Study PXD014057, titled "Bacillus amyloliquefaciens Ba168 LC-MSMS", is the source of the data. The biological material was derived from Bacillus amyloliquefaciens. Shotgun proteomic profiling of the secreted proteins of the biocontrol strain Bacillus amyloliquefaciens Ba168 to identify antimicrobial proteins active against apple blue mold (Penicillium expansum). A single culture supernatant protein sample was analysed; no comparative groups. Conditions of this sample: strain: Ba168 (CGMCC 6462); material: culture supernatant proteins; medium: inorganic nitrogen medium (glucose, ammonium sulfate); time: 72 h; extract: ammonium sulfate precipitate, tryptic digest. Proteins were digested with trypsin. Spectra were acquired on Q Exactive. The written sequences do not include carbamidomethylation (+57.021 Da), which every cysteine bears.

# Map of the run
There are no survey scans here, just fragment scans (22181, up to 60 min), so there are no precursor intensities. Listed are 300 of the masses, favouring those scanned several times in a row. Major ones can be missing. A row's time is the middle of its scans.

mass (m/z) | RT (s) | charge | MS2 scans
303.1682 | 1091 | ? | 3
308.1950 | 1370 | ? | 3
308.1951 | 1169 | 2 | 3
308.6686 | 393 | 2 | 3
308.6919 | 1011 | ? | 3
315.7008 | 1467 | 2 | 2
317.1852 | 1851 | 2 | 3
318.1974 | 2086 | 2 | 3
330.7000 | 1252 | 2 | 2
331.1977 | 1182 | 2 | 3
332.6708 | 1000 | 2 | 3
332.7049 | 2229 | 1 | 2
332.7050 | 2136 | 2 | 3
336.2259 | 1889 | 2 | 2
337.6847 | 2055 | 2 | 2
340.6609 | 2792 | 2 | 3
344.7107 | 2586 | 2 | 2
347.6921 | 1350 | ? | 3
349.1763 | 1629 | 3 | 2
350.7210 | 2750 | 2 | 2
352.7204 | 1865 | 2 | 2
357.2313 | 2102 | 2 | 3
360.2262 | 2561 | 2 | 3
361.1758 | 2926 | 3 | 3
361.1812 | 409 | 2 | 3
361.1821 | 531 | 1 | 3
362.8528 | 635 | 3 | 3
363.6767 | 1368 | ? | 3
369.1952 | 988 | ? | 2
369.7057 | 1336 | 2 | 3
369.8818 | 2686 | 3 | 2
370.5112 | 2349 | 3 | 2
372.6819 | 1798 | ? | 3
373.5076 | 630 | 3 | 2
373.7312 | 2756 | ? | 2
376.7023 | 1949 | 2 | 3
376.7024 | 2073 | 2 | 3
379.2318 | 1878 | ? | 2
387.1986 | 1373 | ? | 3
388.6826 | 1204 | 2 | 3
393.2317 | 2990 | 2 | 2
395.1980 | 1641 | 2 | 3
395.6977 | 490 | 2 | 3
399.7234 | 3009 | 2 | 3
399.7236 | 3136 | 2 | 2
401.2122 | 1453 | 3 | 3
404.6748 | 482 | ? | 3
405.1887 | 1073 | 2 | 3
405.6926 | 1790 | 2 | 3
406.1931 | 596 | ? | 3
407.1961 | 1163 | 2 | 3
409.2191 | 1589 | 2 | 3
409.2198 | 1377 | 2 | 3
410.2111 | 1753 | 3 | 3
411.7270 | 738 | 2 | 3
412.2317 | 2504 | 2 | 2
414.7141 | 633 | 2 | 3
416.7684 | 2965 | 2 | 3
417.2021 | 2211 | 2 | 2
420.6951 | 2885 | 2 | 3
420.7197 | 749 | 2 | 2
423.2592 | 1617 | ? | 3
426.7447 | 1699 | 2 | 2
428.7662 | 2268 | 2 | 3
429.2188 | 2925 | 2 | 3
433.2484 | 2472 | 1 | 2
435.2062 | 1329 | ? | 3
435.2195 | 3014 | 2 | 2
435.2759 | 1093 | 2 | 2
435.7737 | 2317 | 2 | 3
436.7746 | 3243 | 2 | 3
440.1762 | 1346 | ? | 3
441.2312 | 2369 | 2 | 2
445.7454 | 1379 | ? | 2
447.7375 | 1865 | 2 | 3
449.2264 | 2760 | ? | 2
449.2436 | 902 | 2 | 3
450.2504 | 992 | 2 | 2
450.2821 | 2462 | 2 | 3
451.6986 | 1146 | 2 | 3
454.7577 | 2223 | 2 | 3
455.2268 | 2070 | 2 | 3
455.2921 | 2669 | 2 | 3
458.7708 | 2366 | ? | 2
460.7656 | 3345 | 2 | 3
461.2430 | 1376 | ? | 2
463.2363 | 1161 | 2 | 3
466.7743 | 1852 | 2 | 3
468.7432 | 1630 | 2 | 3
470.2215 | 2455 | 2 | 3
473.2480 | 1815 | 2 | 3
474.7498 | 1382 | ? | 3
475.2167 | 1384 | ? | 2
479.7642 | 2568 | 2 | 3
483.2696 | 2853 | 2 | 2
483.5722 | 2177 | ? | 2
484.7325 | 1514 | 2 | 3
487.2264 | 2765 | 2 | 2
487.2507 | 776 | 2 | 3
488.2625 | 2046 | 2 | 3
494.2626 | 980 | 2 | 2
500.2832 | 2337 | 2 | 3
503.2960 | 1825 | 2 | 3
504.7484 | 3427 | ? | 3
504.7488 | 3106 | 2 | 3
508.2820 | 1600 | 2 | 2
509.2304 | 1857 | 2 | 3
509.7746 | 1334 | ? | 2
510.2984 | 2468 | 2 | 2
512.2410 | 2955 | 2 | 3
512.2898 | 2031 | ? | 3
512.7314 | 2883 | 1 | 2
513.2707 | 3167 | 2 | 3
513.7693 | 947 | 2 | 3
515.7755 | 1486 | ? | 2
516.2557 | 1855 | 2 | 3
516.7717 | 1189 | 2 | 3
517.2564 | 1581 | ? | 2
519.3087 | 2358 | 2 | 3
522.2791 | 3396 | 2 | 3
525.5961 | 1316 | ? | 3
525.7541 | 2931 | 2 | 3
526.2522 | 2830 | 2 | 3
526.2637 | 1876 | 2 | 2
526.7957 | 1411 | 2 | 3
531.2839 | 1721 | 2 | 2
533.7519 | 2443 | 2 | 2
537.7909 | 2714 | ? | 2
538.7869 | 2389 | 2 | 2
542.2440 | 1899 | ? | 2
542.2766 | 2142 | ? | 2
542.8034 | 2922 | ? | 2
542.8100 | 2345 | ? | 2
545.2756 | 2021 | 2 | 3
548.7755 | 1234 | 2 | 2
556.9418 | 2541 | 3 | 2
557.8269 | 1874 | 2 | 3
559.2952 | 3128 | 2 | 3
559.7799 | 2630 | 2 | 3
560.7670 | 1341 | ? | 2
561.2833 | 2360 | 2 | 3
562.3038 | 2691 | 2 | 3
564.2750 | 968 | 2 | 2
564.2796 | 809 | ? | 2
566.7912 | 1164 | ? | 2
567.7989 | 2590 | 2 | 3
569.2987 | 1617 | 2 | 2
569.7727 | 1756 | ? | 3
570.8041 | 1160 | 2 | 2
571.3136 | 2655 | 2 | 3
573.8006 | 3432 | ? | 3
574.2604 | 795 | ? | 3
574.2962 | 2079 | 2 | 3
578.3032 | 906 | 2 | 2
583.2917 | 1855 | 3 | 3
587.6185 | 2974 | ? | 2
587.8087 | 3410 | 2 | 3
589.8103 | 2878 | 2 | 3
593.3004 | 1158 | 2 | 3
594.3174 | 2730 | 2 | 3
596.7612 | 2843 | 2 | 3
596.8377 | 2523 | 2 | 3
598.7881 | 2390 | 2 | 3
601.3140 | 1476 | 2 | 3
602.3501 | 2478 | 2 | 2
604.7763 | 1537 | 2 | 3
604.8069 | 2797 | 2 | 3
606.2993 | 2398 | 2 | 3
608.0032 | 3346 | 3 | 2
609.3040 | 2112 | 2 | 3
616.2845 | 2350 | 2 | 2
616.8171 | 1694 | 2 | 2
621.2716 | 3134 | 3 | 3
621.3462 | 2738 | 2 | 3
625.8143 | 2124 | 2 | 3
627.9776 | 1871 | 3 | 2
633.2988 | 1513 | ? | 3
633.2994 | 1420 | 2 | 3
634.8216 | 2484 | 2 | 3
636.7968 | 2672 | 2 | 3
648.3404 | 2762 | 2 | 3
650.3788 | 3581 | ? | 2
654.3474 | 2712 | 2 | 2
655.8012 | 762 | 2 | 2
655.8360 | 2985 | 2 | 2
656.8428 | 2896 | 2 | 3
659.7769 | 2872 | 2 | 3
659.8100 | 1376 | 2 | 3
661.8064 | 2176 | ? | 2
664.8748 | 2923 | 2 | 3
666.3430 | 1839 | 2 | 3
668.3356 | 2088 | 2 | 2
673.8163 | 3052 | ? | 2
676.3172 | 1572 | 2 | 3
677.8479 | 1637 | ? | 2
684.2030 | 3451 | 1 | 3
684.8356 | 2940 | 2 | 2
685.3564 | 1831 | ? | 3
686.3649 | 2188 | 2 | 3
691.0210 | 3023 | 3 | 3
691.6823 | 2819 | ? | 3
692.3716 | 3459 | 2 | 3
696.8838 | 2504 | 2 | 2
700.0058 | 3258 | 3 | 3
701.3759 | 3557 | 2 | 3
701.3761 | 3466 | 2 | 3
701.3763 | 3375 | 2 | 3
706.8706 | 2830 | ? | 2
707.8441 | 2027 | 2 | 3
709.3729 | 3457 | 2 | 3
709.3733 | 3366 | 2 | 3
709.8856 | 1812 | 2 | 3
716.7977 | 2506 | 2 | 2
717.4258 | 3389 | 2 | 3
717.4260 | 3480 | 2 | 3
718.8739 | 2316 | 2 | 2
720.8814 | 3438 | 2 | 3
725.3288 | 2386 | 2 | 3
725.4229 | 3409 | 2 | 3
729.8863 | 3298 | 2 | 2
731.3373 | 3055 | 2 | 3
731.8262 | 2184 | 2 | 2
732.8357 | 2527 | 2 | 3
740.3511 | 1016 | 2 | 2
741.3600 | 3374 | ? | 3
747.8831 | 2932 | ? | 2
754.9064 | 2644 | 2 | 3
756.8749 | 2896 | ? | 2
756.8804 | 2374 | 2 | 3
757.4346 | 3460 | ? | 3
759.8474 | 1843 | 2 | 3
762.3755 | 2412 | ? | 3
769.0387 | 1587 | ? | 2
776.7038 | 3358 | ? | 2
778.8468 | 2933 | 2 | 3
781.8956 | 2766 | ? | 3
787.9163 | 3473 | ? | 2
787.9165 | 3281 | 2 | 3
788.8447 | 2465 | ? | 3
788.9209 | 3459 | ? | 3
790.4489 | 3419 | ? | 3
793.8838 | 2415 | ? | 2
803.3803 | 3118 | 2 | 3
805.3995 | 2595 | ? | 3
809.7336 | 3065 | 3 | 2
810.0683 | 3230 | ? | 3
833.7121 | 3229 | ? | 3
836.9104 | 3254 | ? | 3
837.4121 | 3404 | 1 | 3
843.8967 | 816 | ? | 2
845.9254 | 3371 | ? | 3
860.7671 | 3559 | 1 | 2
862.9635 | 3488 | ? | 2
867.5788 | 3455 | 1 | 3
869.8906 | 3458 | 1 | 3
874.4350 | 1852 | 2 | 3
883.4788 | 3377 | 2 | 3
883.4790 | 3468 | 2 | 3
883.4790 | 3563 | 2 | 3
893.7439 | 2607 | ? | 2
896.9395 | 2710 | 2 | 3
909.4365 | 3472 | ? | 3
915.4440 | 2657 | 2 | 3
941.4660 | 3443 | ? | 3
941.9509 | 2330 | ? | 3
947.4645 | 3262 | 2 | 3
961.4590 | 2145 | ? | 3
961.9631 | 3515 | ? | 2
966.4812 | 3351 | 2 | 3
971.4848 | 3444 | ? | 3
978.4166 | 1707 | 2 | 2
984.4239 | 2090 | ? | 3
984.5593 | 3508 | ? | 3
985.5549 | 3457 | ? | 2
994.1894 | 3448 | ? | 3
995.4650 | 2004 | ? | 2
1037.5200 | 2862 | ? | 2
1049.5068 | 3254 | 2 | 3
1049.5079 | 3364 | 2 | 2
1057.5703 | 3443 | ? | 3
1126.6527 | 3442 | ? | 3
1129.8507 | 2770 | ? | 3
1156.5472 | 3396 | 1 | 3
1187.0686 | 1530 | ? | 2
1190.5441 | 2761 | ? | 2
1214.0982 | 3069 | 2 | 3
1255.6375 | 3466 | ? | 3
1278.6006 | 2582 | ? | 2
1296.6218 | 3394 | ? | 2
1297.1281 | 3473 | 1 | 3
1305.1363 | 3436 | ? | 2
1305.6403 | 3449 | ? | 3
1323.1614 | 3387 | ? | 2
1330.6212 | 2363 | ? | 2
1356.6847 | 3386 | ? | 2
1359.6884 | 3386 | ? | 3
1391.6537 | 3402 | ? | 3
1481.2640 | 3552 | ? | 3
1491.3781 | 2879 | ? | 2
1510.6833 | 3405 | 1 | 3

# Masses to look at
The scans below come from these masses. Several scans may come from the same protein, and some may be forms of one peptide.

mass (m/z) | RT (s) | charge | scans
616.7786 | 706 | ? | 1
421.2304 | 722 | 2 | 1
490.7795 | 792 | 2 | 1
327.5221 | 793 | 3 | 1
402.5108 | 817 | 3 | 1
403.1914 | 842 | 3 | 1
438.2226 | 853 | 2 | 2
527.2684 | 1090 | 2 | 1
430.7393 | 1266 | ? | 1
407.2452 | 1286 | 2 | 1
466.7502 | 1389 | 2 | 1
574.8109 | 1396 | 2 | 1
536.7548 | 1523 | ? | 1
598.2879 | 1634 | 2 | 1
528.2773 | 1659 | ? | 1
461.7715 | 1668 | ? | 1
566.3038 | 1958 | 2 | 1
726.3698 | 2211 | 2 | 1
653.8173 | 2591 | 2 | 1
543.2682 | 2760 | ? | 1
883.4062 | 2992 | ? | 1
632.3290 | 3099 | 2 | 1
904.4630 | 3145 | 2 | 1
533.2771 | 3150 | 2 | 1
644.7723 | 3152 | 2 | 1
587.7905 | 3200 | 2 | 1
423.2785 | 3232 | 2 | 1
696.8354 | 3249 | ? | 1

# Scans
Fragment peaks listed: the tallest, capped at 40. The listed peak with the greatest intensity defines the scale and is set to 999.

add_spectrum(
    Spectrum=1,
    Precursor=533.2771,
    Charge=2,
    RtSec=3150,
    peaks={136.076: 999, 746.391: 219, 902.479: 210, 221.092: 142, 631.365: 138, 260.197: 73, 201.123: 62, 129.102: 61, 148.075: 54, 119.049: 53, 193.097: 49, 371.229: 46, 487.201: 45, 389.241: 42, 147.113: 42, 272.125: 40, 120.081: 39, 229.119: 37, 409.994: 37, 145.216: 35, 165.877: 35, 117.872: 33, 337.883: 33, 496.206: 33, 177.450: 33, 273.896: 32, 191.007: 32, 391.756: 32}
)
Call: YGVDLEELK (prob. 0.99)
Source protein: SafA/ExsA family spore coat assembly protein (safA, A0AAP3YBT1)
Fragment annotation: 129.102 (y1-18), 136.076 (immonium Y), 147.113 (y1), 193.097 (a2), 201.123 (int DL-28), 221.092 (b2), 229.119 (int DL), 260.197 (y2), 272.125 (int GVD), 371.229 (y3-18), 389.241 (y3), 487.201 (int DLEE), 631.365 (y5), 746.391 (y6), 902.479 (y8)

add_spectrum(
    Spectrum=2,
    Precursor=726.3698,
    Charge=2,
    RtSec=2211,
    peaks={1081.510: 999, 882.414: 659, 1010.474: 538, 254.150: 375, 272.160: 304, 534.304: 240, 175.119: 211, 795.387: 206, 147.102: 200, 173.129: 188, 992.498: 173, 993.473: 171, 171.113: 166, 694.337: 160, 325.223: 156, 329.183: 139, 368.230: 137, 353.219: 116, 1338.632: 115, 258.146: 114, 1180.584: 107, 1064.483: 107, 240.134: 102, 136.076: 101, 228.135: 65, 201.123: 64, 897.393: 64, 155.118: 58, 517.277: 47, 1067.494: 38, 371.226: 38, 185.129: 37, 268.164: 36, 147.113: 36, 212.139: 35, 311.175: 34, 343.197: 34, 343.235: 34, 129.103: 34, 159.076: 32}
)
Call: IGTVAQSTCPYVR (prob. 0.99)
Source protein: Glutamate synthase large subunit (gltB, A0AAP3YAL2)
Fragment annotation: 136.076 (immonium Y), 159.076 (int GT), 171.113 (b2), 173.129 (int TV-28), 175.119 (y1), 201.123 (int TV), 240.134 (int GTV-18), 254.150 (b3-18), 258.146 (int GTV), 272.160 (b3), 329.183 (int GTVA), 343.235 (a4), 353.219 (b4-18), 371.226 (b4), 517.277 (y4-17), 534.304 (y4), 694.337 (y5), 795.387 (y6), 882.414 (y7), 1010.474 (y8), 1064.483 (y9-17), 1081.510 (y9), 1180.584 (y10)

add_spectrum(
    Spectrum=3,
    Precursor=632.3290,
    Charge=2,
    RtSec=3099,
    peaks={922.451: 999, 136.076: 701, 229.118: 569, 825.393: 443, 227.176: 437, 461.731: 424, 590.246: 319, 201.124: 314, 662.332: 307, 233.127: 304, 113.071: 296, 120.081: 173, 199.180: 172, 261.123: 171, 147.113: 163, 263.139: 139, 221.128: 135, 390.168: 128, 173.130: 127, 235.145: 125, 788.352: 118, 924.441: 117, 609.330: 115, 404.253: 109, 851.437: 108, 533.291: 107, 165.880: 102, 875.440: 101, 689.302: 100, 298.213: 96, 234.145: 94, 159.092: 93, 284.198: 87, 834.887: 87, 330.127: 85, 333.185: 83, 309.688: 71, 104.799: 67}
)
Call: LDIPYEEAVSK (prob. 0.99)
Source protein: Glutamate synthase large subunit (gltB, A0AAP3YAL2)
Fragment annotation: 136.076 (immonium Y), 147.113 (y1), 201.124 (a2), 229.118 (b2), 233.127 (int PY-28), 234.145 (y2), 261.123 (int PY), 330.127 (int EEA), 390.168 (int PYE), 404.253 (y4), 461.731 (y8^2), 533.291 (y5), 590.246 (int PYEEA), 662.332 (y6), 825.393 (y7), 922.451 (y8)

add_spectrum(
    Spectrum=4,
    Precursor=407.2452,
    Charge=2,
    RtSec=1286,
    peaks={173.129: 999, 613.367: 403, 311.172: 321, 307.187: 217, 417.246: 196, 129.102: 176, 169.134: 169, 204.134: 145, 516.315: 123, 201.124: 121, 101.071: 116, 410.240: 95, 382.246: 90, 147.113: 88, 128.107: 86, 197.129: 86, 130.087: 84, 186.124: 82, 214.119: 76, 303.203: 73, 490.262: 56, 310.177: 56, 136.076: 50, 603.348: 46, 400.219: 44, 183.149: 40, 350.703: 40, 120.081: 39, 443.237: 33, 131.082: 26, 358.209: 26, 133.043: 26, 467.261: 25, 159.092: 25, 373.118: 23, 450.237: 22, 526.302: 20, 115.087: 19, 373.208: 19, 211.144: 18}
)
Call: TVPVNVGK (prob. 0.99)
Source protein: Glutamate synthase large subunit (gltB, A0AAP3YAL2)
Fragment annotation: 129.102 (y1-18), 130.087 (y1-17), 147.113 (y1), 169.134 (int VP-28), 173.129 (a2), 186.124 (y2-18), 197.129 (int VP), 201.124 (b2), 204.134 (y2), 214.119 (int VN), 303.203 (y3), 307.187 (y6^2), 311.172 (int PVN), 400.219 (y4-17), 410.240 (int VPVN), 417.246 (y4), 467.261 (int PVNVG), 516.315 (y5), 613.367 (y6)

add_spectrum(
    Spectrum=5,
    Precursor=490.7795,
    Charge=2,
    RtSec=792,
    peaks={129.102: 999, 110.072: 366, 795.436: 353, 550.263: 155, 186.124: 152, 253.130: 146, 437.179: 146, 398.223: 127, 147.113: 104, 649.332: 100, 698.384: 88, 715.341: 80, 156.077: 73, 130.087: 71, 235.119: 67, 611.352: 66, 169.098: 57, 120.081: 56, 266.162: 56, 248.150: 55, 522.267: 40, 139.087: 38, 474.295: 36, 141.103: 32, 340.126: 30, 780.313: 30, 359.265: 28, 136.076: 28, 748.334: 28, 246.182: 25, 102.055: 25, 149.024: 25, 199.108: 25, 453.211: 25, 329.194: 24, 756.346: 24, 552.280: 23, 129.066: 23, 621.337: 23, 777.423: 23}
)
Call: GKPSHDIVK (prob. 0.99)
Source protein: Glutamate synthase large subunit (gltB, A0AAP3YAL2)
Fragment annotation: 110.072 (immonium H), 129.102 (y1-18), 130.087 (y1-17), 147.113 (y1), 169.098 (b2-17), 186.124 (b2), 246.182 (y2), 340.126 (int SHD), 359.265 (y3), 398.223 (y7^2), 437.179 (int PSHD), 453.211 (int SHDI), 474.295 (y4), 550.263 (int PSHDI), 611.352 (y5), 649.332 (int PSHDIV), 698.384 (y6), 777.423 (y7-18), 795.436 (y7)

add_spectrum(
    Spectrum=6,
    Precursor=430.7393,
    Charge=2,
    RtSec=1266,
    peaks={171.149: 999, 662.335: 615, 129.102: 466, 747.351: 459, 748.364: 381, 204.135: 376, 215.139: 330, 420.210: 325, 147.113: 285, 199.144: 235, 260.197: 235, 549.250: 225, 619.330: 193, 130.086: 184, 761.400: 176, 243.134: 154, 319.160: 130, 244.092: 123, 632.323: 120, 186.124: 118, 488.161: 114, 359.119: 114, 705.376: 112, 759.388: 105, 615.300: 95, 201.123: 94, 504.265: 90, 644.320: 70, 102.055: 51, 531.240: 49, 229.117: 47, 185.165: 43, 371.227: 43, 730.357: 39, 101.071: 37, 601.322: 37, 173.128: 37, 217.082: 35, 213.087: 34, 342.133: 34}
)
Call: VVLETDGK (prob. 0.99)
Source protein: Glutamate synthase large subunit (gltB, A0AAP3YAL2)
Fragment annotation: 102.055 (immonium E), 129.102 (y1-18), 130.086 (y1-17), 147.113 (y1), 171.149 (a2), 186.124 (y2-18), 199.144 (b2), 204.135 (y2), 215.139 (int LE-28), 217.082 (int TD), 243.134 (int LE), 319.160 (y3), 420.210 (y4), 531.240 (y5-18), 549.250 (y5), 644.320 (y6-18), 662.335 (y6), 761.400 (y7)

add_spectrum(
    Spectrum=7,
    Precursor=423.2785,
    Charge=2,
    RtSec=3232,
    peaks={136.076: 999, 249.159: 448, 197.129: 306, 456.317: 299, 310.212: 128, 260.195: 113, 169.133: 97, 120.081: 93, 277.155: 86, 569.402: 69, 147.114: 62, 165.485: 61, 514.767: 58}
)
Call: YLIPVIK (prob. 0.95)
Source protein: Glutamate synthase large subunit (gltB, A0AAP3YAL2)
Fragment annotation: 136.076 (immonium Y), 147.114 (y1), 169.133 (int PV-28), 197.129 (int PV), 249.159 (a2), 260.195 (y2), 277.155 (b2), 310.212 (int IPV), 456.317 (y4), 569.402 (y5)

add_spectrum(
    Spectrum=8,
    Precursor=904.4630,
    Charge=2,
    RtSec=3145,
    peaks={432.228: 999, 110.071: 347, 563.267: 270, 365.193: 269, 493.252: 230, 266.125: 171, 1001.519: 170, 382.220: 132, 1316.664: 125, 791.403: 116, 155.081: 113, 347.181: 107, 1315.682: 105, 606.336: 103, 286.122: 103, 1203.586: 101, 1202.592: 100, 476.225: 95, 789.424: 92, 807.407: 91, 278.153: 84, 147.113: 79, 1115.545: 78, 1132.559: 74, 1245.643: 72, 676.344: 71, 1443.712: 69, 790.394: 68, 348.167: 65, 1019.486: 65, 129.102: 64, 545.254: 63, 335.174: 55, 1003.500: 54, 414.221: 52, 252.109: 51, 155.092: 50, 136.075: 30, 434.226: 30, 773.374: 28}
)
Call: LNHQLSNPDLIMPGMK (prob. 0.99)
Source protein: SafA/ExsA family spore coat assembly protein (safA, A0AAP3YBT1)
Fragment annotation: 110.071 (immonium H), 129.102 (y1-18), 147.113 (y1), 155.081 (int PG), 252.109 (int NH), 266.125 (int HQ), 278.153 (y2), 286.122 (int MPG), 335.174 (y3), 347.181 (b3-18), 348.167 (b3-17), 365.193 (b3), 432.228 (y4), 476.225 (b4-17), 493.252 (b4), 563.267 (y5), 606.336 (b5), 676.344 (y6), 789.424 (y7), 790.394 (b7-17), 807.407 (b7), 1001.519 (y9), 1019.486 (b9), 1115.545 (y10), 1132.559 (b10), 1202.592 (y11), 1203.586 (y11 13C), 1245.643 (b11), 1315.682 (y12), 1443.712 (y13)

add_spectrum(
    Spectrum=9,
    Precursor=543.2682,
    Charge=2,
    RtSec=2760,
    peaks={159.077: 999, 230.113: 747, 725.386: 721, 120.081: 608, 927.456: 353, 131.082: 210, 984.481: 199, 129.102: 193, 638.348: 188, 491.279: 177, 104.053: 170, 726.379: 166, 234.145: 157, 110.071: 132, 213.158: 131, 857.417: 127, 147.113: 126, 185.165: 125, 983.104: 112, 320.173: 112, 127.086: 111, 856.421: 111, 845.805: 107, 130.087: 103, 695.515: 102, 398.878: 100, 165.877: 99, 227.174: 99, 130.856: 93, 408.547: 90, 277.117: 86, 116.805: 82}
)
Call: TGAMSFGSLSK (prob. 0.99)
Source protein: Glutamate synthase large subunit (gltB, A0AAP3YAL2)
Fragment annotation: 104.053 (immonium M), 120.081 (immonium F), 129.102 (y1-18), 130.087 (y1-17), 131.082 (a2), 147.113 (y1), 159.077 (b2), 230.113 (b3), 234.145 (y2), 491.279 (y5), 638.348 (y6), 725.386 (y7), 856.421 (y8), 927.456 (y9), 984.481 (y10)

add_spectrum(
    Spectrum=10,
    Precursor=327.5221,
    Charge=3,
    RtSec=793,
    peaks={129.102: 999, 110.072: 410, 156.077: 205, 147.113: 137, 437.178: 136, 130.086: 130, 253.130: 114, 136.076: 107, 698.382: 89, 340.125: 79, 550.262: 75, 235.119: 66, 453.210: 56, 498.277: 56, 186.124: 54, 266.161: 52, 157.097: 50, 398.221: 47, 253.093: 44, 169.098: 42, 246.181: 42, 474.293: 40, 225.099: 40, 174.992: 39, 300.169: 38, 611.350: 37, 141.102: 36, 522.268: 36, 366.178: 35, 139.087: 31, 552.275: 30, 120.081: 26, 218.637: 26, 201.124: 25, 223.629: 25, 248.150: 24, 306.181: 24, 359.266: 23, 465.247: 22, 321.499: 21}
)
Same neutral mass as scan 5, at another charge and at about the same time. Recurring here: scan 5's b2, y1, y2, y3, y4, y5, y6 and y7^2.
Call: GKPSHDIVK (prob. 0.99)
Source protein: Glutamate synthase large subunit (gltB, A0AAP3YAL2)
Fragment annotation: 110.072 (immonium H), 129.102 (y1-18), 130.086 (y1-17), 147.113 (y1), 169.098 (b2-17), 186.124 (b2), 246.181 (y2), 306.181 (y5^2), 340.125 (int SHD), 359.266 (y3), 366.178 (int HDI), 398.221 (y7^2), 437.178 (int PSHD), 453.210 (int SHDI), 465.247 (int HDIV), 474.293 (y4), 550.262 (int PSHDI), 611.350 (y5), 698.382 (y6)

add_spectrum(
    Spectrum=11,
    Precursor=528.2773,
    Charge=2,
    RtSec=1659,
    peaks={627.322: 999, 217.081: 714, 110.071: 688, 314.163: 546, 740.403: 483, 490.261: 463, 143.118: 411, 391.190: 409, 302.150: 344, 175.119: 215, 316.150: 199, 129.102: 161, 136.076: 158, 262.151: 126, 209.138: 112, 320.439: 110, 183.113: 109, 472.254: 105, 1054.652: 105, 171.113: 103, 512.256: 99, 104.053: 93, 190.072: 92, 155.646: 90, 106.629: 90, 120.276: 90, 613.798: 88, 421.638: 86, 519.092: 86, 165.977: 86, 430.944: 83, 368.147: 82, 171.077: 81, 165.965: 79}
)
Call: TDVLHVSER (prob. 0.99)
Source protein: Glutamate synthase large subunit (gltB, A0AAP3YAL2)
Fragment annotation: 110.071 (immonium H), 175.119 (y1), 217.081 (b2), 314.163 (y5^2), 316.150 (b3), 391.190 (y3), 472.254 (y4-18), 490.261 (y4), 627.322 (y5), 740.403 (y6)

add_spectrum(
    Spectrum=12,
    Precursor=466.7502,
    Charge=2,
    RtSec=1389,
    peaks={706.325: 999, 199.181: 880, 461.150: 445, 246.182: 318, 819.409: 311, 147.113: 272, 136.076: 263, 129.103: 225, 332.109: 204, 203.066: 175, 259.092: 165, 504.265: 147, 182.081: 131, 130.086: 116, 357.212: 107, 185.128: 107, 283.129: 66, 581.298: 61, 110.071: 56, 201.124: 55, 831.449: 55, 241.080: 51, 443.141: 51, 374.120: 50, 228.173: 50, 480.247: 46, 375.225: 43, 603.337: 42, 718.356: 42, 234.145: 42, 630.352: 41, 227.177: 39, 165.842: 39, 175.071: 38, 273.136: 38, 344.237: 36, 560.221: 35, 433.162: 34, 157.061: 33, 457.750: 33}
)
Call: IISDEEVK (prob. 0.99)
Source protein: Glutamate synthase large subunit (gltB, A0AAP3YAL2)
Fragment annotation: 129.103 (y1-18), 130.086 (y1-17), 147.113 (y1), 175.071 (int SD-28), 199.181 (a2), 201.124 (int IS), 203.066 (int SD), 227.177 (b2), 228.173 (y2-18), 241.080 (int EE-18), 246.182 (y2), 259.092 (int EE), 332.109 (int SDE), 357.212 (y3-18), 374.120 (int DEE), 375.225 (y3), 457.750 (precursor-18^2), 461.150 (int SDEE), 504.265 (y4), 706.325 (y6), 819.409 (y7)

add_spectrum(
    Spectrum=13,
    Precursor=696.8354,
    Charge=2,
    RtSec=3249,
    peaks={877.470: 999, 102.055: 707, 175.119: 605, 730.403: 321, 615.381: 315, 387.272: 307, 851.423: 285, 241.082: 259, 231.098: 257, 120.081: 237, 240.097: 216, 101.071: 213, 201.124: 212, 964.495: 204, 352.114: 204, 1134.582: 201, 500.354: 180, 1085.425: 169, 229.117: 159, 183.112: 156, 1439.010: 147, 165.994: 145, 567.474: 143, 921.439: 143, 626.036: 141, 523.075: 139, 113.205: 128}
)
Call: EEEQFDDLLVR (prob. 0.99)
Source protein: Glutamate synthase large subunit (gltB, A0AAP3YAL2)
Fragment annotation: 101.071 (immonium Q), 102.055 (a1), 120.081 (immonium F), 175.119 (y1), 201.124 (int DL-28), 229.117 (int DL), 231.098 (a2), 241.082 (b2-18), 387.272 (y3), 500.354 (y4), 615.381 (y5), 730.403 (y6), 877.470 (y7), 1134.582 (y9)

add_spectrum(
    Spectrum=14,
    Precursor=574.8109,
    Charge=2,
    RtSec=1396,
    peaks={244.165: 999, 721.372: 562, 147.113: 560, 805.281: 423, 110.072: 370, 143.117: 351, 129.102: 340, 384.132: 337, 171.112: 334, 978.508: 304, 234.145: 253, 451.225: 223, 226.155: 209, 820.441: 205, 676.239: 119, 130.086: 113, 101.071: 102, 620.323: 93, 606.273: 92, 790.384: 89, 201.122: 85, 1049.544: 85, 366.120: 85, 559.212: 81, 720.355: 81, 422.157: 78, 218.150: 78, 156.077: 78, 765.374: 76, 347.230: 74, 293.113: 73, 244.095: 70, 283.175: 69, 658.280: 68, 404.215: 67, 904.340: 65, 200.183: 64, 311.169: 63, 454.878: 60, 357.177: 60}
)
Call: VAGTVTGSEISK (prob. 0.99)
Source protein: Glutamate synthase large subunit (gltB, A0AAP3YAL2)
Fragment annotation: 129.102 (y1-18), 130.086 (y1-17), 143.117 (a2), 147.113 (y1), 171.112 (b2), 234.145 (y2), 311.169 (b4-18), 347.230 (y3), 620.323 (y6), 721.372 (y7), 820.441 (y8), 978.508 (y10), 1049.544 (y11)

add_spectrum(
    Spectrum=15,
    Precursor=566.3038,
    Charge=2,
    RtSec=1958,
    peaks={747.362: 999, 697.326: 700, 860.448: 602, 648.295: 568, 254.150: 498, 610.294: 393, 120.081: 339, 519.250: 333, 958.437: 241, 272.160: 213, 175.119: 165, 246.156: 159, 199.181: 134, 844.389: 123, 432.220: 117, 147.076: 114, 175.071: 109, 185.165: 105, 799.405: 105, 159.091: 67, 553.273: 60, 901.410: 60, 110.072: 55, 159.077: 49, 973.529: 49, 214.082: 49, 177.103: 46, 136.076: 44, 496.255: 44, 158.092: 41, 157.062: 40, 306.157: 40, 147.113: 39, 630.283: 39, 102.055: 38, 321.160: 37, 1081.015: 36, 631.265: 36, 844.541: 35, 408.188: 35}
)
Call: ASIIVESGEAR (prob. 0.99)
Source protein: Glutamate synthase large subunit (gltB, A0AAP3YAL2)
Fragment annotation: 102.055 (immonium E), 158.092 (y1-17), 159.077 (b2), 175.119 (y1), 246.156 (y2), 254.150 (b3-18), 272.160 (b3), 432.220 (y4), 519.250 (y5), 630.283 (y6-18), 631.265 (y6-17), 648.295 (y6), 747.362 (y7), 860.448 (y8), 973.529 (y9)

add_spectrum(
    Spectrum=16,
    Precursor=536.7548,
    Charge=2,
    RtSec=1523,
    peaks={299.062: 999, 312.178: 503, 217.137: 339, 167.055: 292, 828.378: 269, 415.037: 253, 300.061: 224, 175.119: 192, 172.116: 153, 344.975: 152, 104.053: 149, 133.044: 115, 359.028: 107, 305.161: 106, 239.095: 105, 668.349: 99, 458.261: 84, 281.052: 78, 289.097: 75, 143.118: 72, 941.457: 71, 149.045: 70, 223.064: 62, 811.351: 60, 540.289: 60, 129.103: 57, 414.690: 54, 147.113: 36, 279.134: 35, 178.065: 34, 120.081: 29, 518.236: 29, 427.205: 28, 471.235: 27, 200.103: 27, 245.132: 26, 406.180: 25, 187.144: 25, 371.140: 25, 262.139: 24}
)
Call: MLCQLDHR (prob. 0.99)
Source protein: Glutamate synthase large subunit (gltB, A0AAP3YAL2)
Fragment annotation: 104.053 (immonium M), 133.044 (immonium C(cam)), 175.119 (y1), 217.137 (a2), 245.132 (b2), 312.178 (y2), 406.180 (y6-17^2), 414.690 (y6^2), 427.205 (y3), 471.235 (y7^2), 540.289 (y4), 668.349 (y5), 811.351 (y6-17), 828.378 (y6), 941.457 (y7)

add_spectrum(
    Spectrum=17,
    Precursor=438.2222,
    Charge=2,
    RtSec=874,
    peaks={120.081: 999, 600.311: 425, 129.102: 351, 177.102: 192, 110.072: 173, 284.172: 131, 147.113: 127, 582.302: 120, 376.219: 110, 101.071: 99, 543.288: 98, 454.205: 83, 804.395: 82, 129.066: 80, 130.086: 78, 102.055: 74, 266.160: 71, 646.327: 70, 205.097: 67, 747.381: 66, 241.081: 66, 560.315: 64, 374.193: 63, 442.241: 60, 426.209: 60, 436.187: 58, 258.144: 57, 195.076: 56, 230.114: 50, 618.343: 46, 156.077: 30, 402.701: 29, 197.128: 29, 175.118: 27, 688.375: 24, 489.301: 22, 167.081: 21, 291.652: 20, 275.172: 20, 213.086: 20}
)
Call: AGFGTSAHK (prob. 0.99)
Source protein: SafA/ExsA family spore coat assembly protein (safA, A0AAP3YBT1)
Fragment annotation: 101.071 (a2), 110.072 (immonium H), 120.081 (immonium F), 129.066 (b2), 129.102 (y1-18), 130.086 (y1-17), 147.113 (y1), 177.102 (int GF-28), 205.097 (int GF), 266.160 (y2-18), 284.172 (y2), 291.652 (y6-18^2), 374.193 (y7^2), 402.701 (y8^2), 442.241 (y4), 543.288 (y5), 582.302 (y6-18), 600.311 (y6), 747.381 (y7), 804.395 (y8)

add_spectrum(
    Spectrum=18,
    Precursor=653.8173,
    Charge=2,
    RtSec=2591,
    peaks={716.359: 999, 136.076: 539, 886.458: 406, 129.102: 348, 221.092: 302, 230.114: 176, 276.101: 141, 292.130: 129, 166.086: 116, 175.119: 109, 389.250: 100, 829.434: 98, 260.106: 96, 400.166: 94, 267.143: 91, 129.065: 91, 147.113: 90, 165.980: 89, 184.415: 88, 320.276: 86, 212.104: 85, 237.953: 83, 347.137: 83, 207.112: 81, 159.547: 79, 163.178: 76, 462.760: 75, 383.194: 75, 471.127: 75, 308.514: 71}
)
Call: YGAEGLPDDTIR (prob. 0.99)
Source protein: Glutamate synthase large subunit (gltB, A0AAP3YAL2)
Fragment annotation: 129.065 (int GA), 136.076 (immonium Y), 175.119 (y1), 221.092 (b2), 292.130 (b3), 383.194 (int GLPD), 389.250 (y3), 716.359 (y6), 829.434 (y7), 886.458 (y8)

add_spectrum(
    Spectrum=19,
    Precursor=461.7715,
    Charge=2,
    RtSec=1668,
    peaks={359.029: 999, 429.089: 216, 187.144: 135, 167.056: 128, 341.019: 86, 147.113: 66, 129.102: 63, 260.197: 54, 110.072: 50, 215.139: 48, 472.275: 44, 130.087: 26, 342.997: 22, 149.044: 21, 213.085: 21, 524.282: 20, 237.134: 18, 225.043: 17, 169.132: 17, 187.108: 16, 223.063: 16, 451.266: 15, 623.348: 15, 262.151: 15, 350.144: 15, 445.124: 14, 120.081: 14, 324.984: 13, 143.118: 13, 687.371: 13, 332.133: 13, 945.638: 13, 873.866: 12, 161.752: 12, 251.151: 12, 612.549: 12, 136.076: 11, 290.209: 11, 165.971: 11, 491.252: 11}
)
Call: TLVHPDIK (prob. 0.95)
Source protein: Glutamate synthase large subunit (gltB, A0AAP3YAL2)
Fragment annotation: 110.072 (immonium H), 129.102 (y1-18), 130.087 (y1-17), 147.113 (y1), 187.144 (a2), 215.139 (b2), 260.197 (y2), 451.266 (b4), 472.275 (y4)

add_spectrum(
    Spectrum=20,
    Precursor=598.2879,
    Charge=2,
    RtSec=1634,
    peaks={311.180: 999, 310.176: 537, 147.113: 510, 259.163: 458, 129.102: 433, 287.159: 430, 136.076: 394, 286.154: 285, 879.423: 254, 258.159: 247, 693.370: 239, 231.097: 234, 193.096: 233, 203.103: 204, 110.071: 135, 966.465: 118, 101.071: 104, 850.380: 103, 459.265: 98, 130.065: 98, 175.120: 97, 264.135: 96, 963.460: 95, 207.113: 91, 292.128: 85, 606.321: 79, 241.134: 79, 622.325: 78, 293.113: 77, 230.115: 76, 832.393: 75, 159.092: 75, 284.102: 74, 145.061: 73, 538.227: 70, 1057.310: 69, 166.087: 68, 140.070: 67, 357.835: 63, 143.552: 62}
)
Call: GATSGEAYINGR (prob. 0.99)
Source protein: Glutamate synthase large subunit (gltB, A0AAP3YAL2)
Fragment annotation: 101.071 (a2), 136.076 (immonium Y), 175.120 (y1), 230.115 (b3), 459.265 (y4), 622.325 (y5), 693.370 (y6), 832.393 (b9-18), 850.380 (b9), 879.423 (y8), 966.465 (y9)

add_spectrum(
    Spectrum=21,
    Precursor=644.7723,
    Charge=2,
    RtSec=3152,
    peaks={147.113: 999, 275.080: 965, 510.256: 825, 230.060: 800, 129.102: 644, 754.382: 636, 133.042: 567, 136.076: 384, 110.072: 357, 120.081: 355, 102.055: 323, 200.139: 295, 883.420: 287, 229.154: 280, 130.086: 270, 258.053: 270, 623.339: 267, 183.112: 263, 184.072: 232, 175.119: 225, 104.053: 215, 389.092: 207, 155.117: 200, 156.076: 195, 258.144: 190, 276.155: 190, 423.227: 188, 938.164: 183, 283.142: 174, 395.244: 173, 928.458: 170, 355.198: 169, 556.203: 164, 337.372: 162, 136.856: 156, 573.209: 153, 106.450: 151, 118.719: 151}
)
Call: CNMEMISFEK (prob. 0.99)
Source protein: Glutamate synthase large subunit (gltB, A0AAP3YAL2)
Fragment annotation: 102.055 (immonium E), 104.053 (immonium M), 120.081 (immonium F), 129.102 (y1-18), 130.086 (y1-17), 133.042 (a1), 147.113 (y1), 258.053 (b2-17), 258.144 (y2-18), 275.080 (b2), 276.155 (y2), 389.092 (b3-17), 423.227 (y3), 510.256 (y4), 623.339 (y5), 754.382 (y6), 883.420 (y7)

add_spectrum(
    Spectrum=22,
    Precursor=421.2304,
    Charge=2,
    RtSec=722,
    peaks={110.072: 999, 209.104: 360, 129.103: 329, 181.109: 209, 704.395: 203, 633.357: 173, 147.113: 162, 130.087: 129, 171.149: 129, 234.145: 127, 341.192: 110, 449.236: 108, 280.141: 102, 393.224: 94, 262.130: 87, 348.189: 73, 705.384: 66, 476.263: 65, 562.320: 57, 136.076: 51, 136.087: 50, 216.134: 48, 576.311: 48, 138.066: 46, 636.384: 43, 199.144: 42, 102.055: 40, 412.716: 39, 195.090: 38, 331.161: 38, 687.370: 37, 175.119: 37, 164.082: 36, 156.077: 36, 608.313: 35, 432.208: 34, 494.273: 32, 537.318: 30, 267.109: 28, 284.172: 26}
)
Call: HAALTNSK (prob. 0.99)
Source protein: Glutamate synthase large subunit (gltB, A0AAP3YAL2)
Fragment annotation: 110.072 (immonium H), 129.103 (y1-18), 130.087 (y1-17), 147.113 (y1), 181.109 (a2), 209.104 (b2), 216.134 (y2-18), 234.145 (y2), 262.130 (b3-18), 280.141 (b3), 331.161 (y3-17), 348.189 (y3), 393.224 (b4), 412.716 (precursor-17^2), 432.208 (y4-17), 449.236 (y4), 476.263 (b5-18), 494.273 (b5), 562.320 (y5), 608.313 (b6), 633.357 (y6), 687.370 (y7-17), 704.395 (y7)

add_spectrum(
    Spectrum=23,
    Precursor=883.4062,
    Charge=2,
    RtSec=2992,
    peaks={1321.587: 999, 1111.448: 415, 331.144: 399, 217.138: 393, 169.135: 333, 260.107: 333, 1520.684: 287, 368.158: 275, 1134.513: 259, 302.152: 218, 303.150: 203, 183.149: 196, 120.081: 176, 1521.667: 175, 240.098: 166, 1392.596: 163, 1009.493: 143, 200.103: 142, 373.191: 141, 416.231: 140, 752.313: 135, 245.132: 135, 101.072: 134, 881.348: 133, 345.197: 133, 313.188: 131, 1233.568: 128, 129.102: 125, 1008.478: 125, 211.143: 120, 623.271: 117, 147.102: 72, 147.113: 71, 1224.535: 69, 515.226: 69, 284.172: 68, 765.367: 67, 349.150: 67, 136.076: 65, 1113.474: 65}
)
Call: EQQFVSESFGDDLHK (prob. 0.90)
Source protein: Glutamate synthase large subunit (gltB, A0AAP3YAL2)
Fragment annotation: 101.072 (immonium Q), 120.081 (immonium F), 129.102 (y1-18), 147.113 (y1), 240.098 (b2-18), 284.172 (y2), 368.158 (b3-18), 515.226 (b4-18), 1134.513 (y10), 1233.568 (y11)
Probably mixed in: IMGAAPITEEEESEMK [z=2] - 245.132 (b2), 302.152 (b3), 373.191 (b4), 623.271 (y5), 752.313 (y6), 1111.448 (y9), 1224.535 (y10), 1321.587 (y11), 1520.684 (y14)

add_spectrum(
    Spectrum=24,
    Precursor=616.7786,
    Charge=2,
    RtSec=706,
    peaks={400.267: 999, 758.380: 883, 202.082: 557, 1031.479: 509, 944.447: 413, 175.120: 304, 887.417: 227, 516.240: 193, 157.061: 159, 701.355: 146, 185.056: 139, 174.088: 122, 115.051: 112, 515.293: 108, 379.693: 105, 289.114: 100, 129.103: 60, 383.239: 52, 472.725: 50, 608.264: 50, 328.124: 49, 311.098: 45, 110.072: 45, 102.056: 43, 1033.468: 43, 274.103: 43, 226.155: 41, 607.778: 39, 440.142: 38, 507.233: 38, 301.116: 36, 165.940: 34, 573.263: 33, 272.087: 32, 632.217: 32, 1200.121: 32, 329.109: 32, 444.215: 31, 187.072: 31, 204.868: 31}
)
Call: SNSGEGGEDPKR (prob. 0.99)
Source protein: Glutamate synthase large subunit (gltB, A0AAP3YAL2)
Fragment annotation: 102.056 (immonium E), 115.051 (int GG), 174.088 (a2), 175.120 (y1), 185.056 (b2-17), 187.072 (int GE), 202.082 (b2), 226.155 (int PK), 272.087 (b3-17), 274.103 (int SGE), 289.114 (b3), 301.116 (int GEGG), 328.124 (b4-18), 329.109 (b4-17), 379.693 (y7^2), 383.239 (y3-17), 400.267 (y3), 444.215 (y8^2), 472.725 (y9^2), 507.233 (y10-18^2), 515.293 (y4), 516.240 (y10^2), 573.263 (y11^2), 607.778 (precursor-18^2), 608.264 (precursor-17^2), 701.355 (y6), 758.380 (y7), 887.417 (y8), 944.447 (y9), 1031.479 (y10)

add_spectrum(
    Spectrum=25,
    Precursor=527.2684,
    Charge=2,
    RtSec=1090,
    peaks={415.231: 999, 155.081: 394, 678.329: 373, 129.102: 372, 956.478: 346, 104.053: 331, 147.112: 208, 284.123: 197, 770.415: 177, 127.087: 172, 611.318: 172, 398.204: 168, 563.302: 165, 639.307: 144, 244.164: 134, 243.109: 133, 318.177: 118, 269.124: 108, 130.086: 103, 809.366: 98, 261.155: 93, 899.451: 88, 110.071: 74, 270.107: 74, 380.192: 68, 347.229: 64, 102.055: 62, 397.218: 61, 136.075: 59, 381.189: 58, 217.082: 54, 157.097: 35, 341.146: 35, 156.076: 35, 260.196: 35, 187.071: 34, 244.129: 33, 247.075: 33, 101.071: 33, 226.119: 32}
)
Call: PGEGGQLPGNK (prob. 0.99)
Source protein: Glutamate synthase large subunit (gltB, A0AAP3YAL2)
Fragment annotation: 101.071 (immonium Q), 102.055 (immonium E), 127.087 (a2), 129.102 (y1-18), 130.086 (y1-17), 147.112 (y1), 155.081 (b2), 187.071 (int GE), 243.109 (int GGQ), 244.129 (y2-17), 261.155 (y2), 269.124 (int PGN), 284.123 (b3), 318.177 (y3), 341.146 (b4), 397.218 (y4-18), 398.204 (y4-17), 415.231 (y4), 611.318 (a7), 639.307 (b7), 770.415 (y8), 899.451 (y9), 956.478 (y10)

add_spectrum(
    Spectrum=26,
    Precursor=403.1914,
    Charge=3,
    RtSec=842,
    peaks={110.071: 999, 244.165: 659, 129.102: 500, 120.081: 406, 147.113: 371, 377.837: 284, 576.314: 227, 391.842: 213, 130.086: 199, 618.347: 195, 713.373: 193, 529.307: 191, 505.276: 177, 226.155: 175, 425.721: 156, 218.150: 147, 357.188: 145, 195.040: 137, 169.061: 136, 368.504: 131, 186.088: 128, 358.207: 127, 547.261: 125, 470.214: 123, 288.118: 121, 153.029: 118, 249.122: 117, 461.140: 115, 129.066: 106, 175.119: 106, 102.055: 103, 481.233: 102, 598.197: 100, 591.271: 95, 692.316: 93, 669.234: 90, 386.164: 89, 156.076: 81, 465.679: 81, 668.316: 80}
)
Call: NGGEHHAFNPK (prob. 0.99)
Source protein: Glutamate synthase large subunit (gltB, A0AAP3YAL2)
Fragment annotation: 102.055 (immonium E), 110.071 (immonium H), 120.081 (immonium F), 129.102 (y1-18), 130.086 (y1-17), 147.113 (y1), 226.155 (y2-18), 244.165 (y2), 357.188 (y6^2), 358.207 (y3), 425.721 (y7^2), 470.214 (int HAFN), 481.233 (y8-18^2), 505.276 (y4), 547.261 (y10^2), 576.314 (y5), 713.373 (y6)

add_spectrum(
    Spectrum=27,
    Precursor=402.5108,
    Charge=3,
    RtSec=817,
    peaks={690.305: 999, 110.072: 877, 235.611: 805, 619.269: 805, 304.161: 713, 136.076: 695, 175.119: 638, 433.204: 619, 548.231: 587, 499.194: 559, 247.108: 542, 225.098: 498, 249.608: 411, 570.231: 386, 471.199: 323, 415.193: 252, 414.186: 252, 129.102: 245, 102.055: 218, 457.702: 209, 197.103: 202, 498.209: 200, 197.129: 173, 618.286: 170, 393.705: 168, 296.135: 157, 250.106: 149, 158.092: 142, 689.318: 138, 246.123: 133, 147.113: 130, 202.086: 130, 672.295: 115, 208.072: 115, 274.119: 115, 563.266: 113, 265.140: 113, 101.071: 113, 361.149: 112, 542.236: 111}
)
Call: QYSHAADEER (prob. 0.99)
Source protein: Glutamate synthase large subunit (gltB, A0AAP3YAL2)
Fragment annotation: 101.071 (a1), 102.055 (immonium E), 110.072 (immonium H), 136.076 (immonium Y), 158.092 (y1-17), 175.119 (y1), 197.103 (int SH-28), 225.098 (int SH), 249.608 (b4-18^2), 274.119 (b2-18), 296.135 (int SHA), 304.161 (y2), 361.149 (b3-18), 414.186 (y7^2), 415.193 (y3-18), 433.204 (y3), 457.702 (y8^2), 498.209 (b4-18), 499.194 (b4-17), 548.231 (y4), 570.231 (b5-17), 619.269 (y5), 672.295 (y6-18), 690.305 (y6)

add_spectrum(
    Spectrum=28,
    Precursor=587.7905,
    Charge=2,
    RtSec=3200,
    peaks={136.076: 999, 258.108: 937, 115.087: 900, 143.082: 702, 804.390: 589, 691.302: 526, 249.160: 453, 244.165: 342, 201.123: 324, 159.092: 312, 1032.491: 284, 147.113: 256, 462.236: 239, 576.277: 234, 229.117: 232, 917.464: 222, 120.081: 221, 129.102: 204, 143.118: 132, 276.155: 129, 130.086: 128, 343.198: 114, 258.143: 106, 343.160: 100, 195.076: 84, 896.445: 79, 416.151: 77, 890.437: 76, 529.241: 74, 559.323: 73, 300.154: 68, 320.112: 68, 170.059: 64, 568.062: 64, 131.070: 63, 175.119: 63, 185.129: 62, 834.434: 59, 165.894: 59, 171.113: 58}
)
Call: AADLLDNWEK (prob. 0.99)
Source protein: Glutamate synthase large subunit (gltB, A0AAP3YAL2)
Fragment annotation: 115.087 (a2), 129.102 (y1-18), 130.086 (y1-17), 143.082 (b2), 147.113 (y1), 159.092 (immonium W), 201.123 (int DL-28), 229.117 (int DL), 258.108 (b3), 258.143 (y2-18), 276.155 (y2), 300.154 (int ADL), 343.160 (int LDN), 462.236 (y3), 529.241 (int LDNW), 576.277 (y4), 691.302 (y5), 804.390 (y6), 917.464 (y7), 1032.491 (y8)

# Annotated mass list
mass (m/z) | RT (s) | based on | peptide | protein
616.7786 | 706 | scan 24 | SNSGEGGEDPKR | gltB
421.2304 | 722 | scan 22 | HAALTNSK | gltB
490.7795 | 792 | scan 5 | GKPSHDIVK | gltB
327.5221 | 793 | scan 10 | GKPSHDIVK | gltB
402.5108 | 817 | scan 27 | QYSHAADEER | gltB
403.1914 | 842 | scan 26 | NGGEHHAFNPK | gltB
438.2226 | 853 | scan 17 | AGFGTSAHK | safA
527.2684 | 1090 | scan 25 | PGEGGQLPGNK | gltB
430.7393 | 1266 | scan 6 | VVLETDGK | gltB
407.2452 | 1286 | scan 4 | TVPVNVGK | gltB
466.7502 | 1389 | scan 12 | IISDEEVK | gltB
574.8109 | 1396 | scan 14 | VAGTVTGSEISK | gltB
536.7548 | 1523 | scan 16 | MLCQLDHR | gltB
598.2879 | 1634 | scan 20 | GATSGEAYINGR | gltB
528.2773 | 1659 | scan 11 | TDVLHVSER | gltB
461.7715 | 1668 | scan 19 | TLVHPDIK | gltB
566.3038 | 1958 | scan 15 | ASIIVESGEAR | gltB
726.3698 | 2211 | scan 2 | IGTVAQSTCPYVR | gltB
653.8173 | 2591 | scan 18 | YGAEGLPDDTIR | gltB
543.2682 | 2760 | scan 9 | TGAMSFGSLSK | gltB
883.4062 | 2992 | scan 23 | EQQFVSESFGDDLHK | gltB
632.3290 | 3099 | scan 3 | LDIPYEEAVSK | gltB
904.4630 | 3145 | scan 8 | LNHQLSNPDLIMPGMK | safA
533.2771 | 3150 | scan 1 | YGVDLEELK | safA
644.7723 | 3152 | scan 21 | CNMEMISFEK | gltB
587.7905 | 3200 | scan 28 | AADLLDNWEK | gltB
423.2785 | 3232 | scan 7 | YLIPVIK | gltB
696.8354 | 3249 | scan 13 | EEEQFDDLLVR | gltB

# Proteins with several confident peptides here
- Scans 1, 8 and 17: 3 peptides of SafA/ExsA family spore coat assembly protein (safA, A0AAP3YBT1). These scans cover residues 19-27, 29-44 and 60-68 of its 396 residues.
- Scans 2, 3, 4, 5, 6, 7, 9, 10, 11, 12, 13, 14, 15, 16, 18, 19, 20, 21, 22, 23, 24, 25, 26, 27 and 28: 24 peptides of Glutamate synthase large subunit (gltB, A0AAP3YAL2). These scans cover residues 32-40, 45-52, 128-148, 267-281, 419-426, 454-464, 478-484, 574-581, 651-661, 695-705, 794-804, 823-832, 866-876, 893-904, 949-959, 1076-1083, 1176-1184, 1252-1263, 1265-1276, 1341-1352, 1417-1426, 1443-1450 and 1452-1461 of its 1519 residues.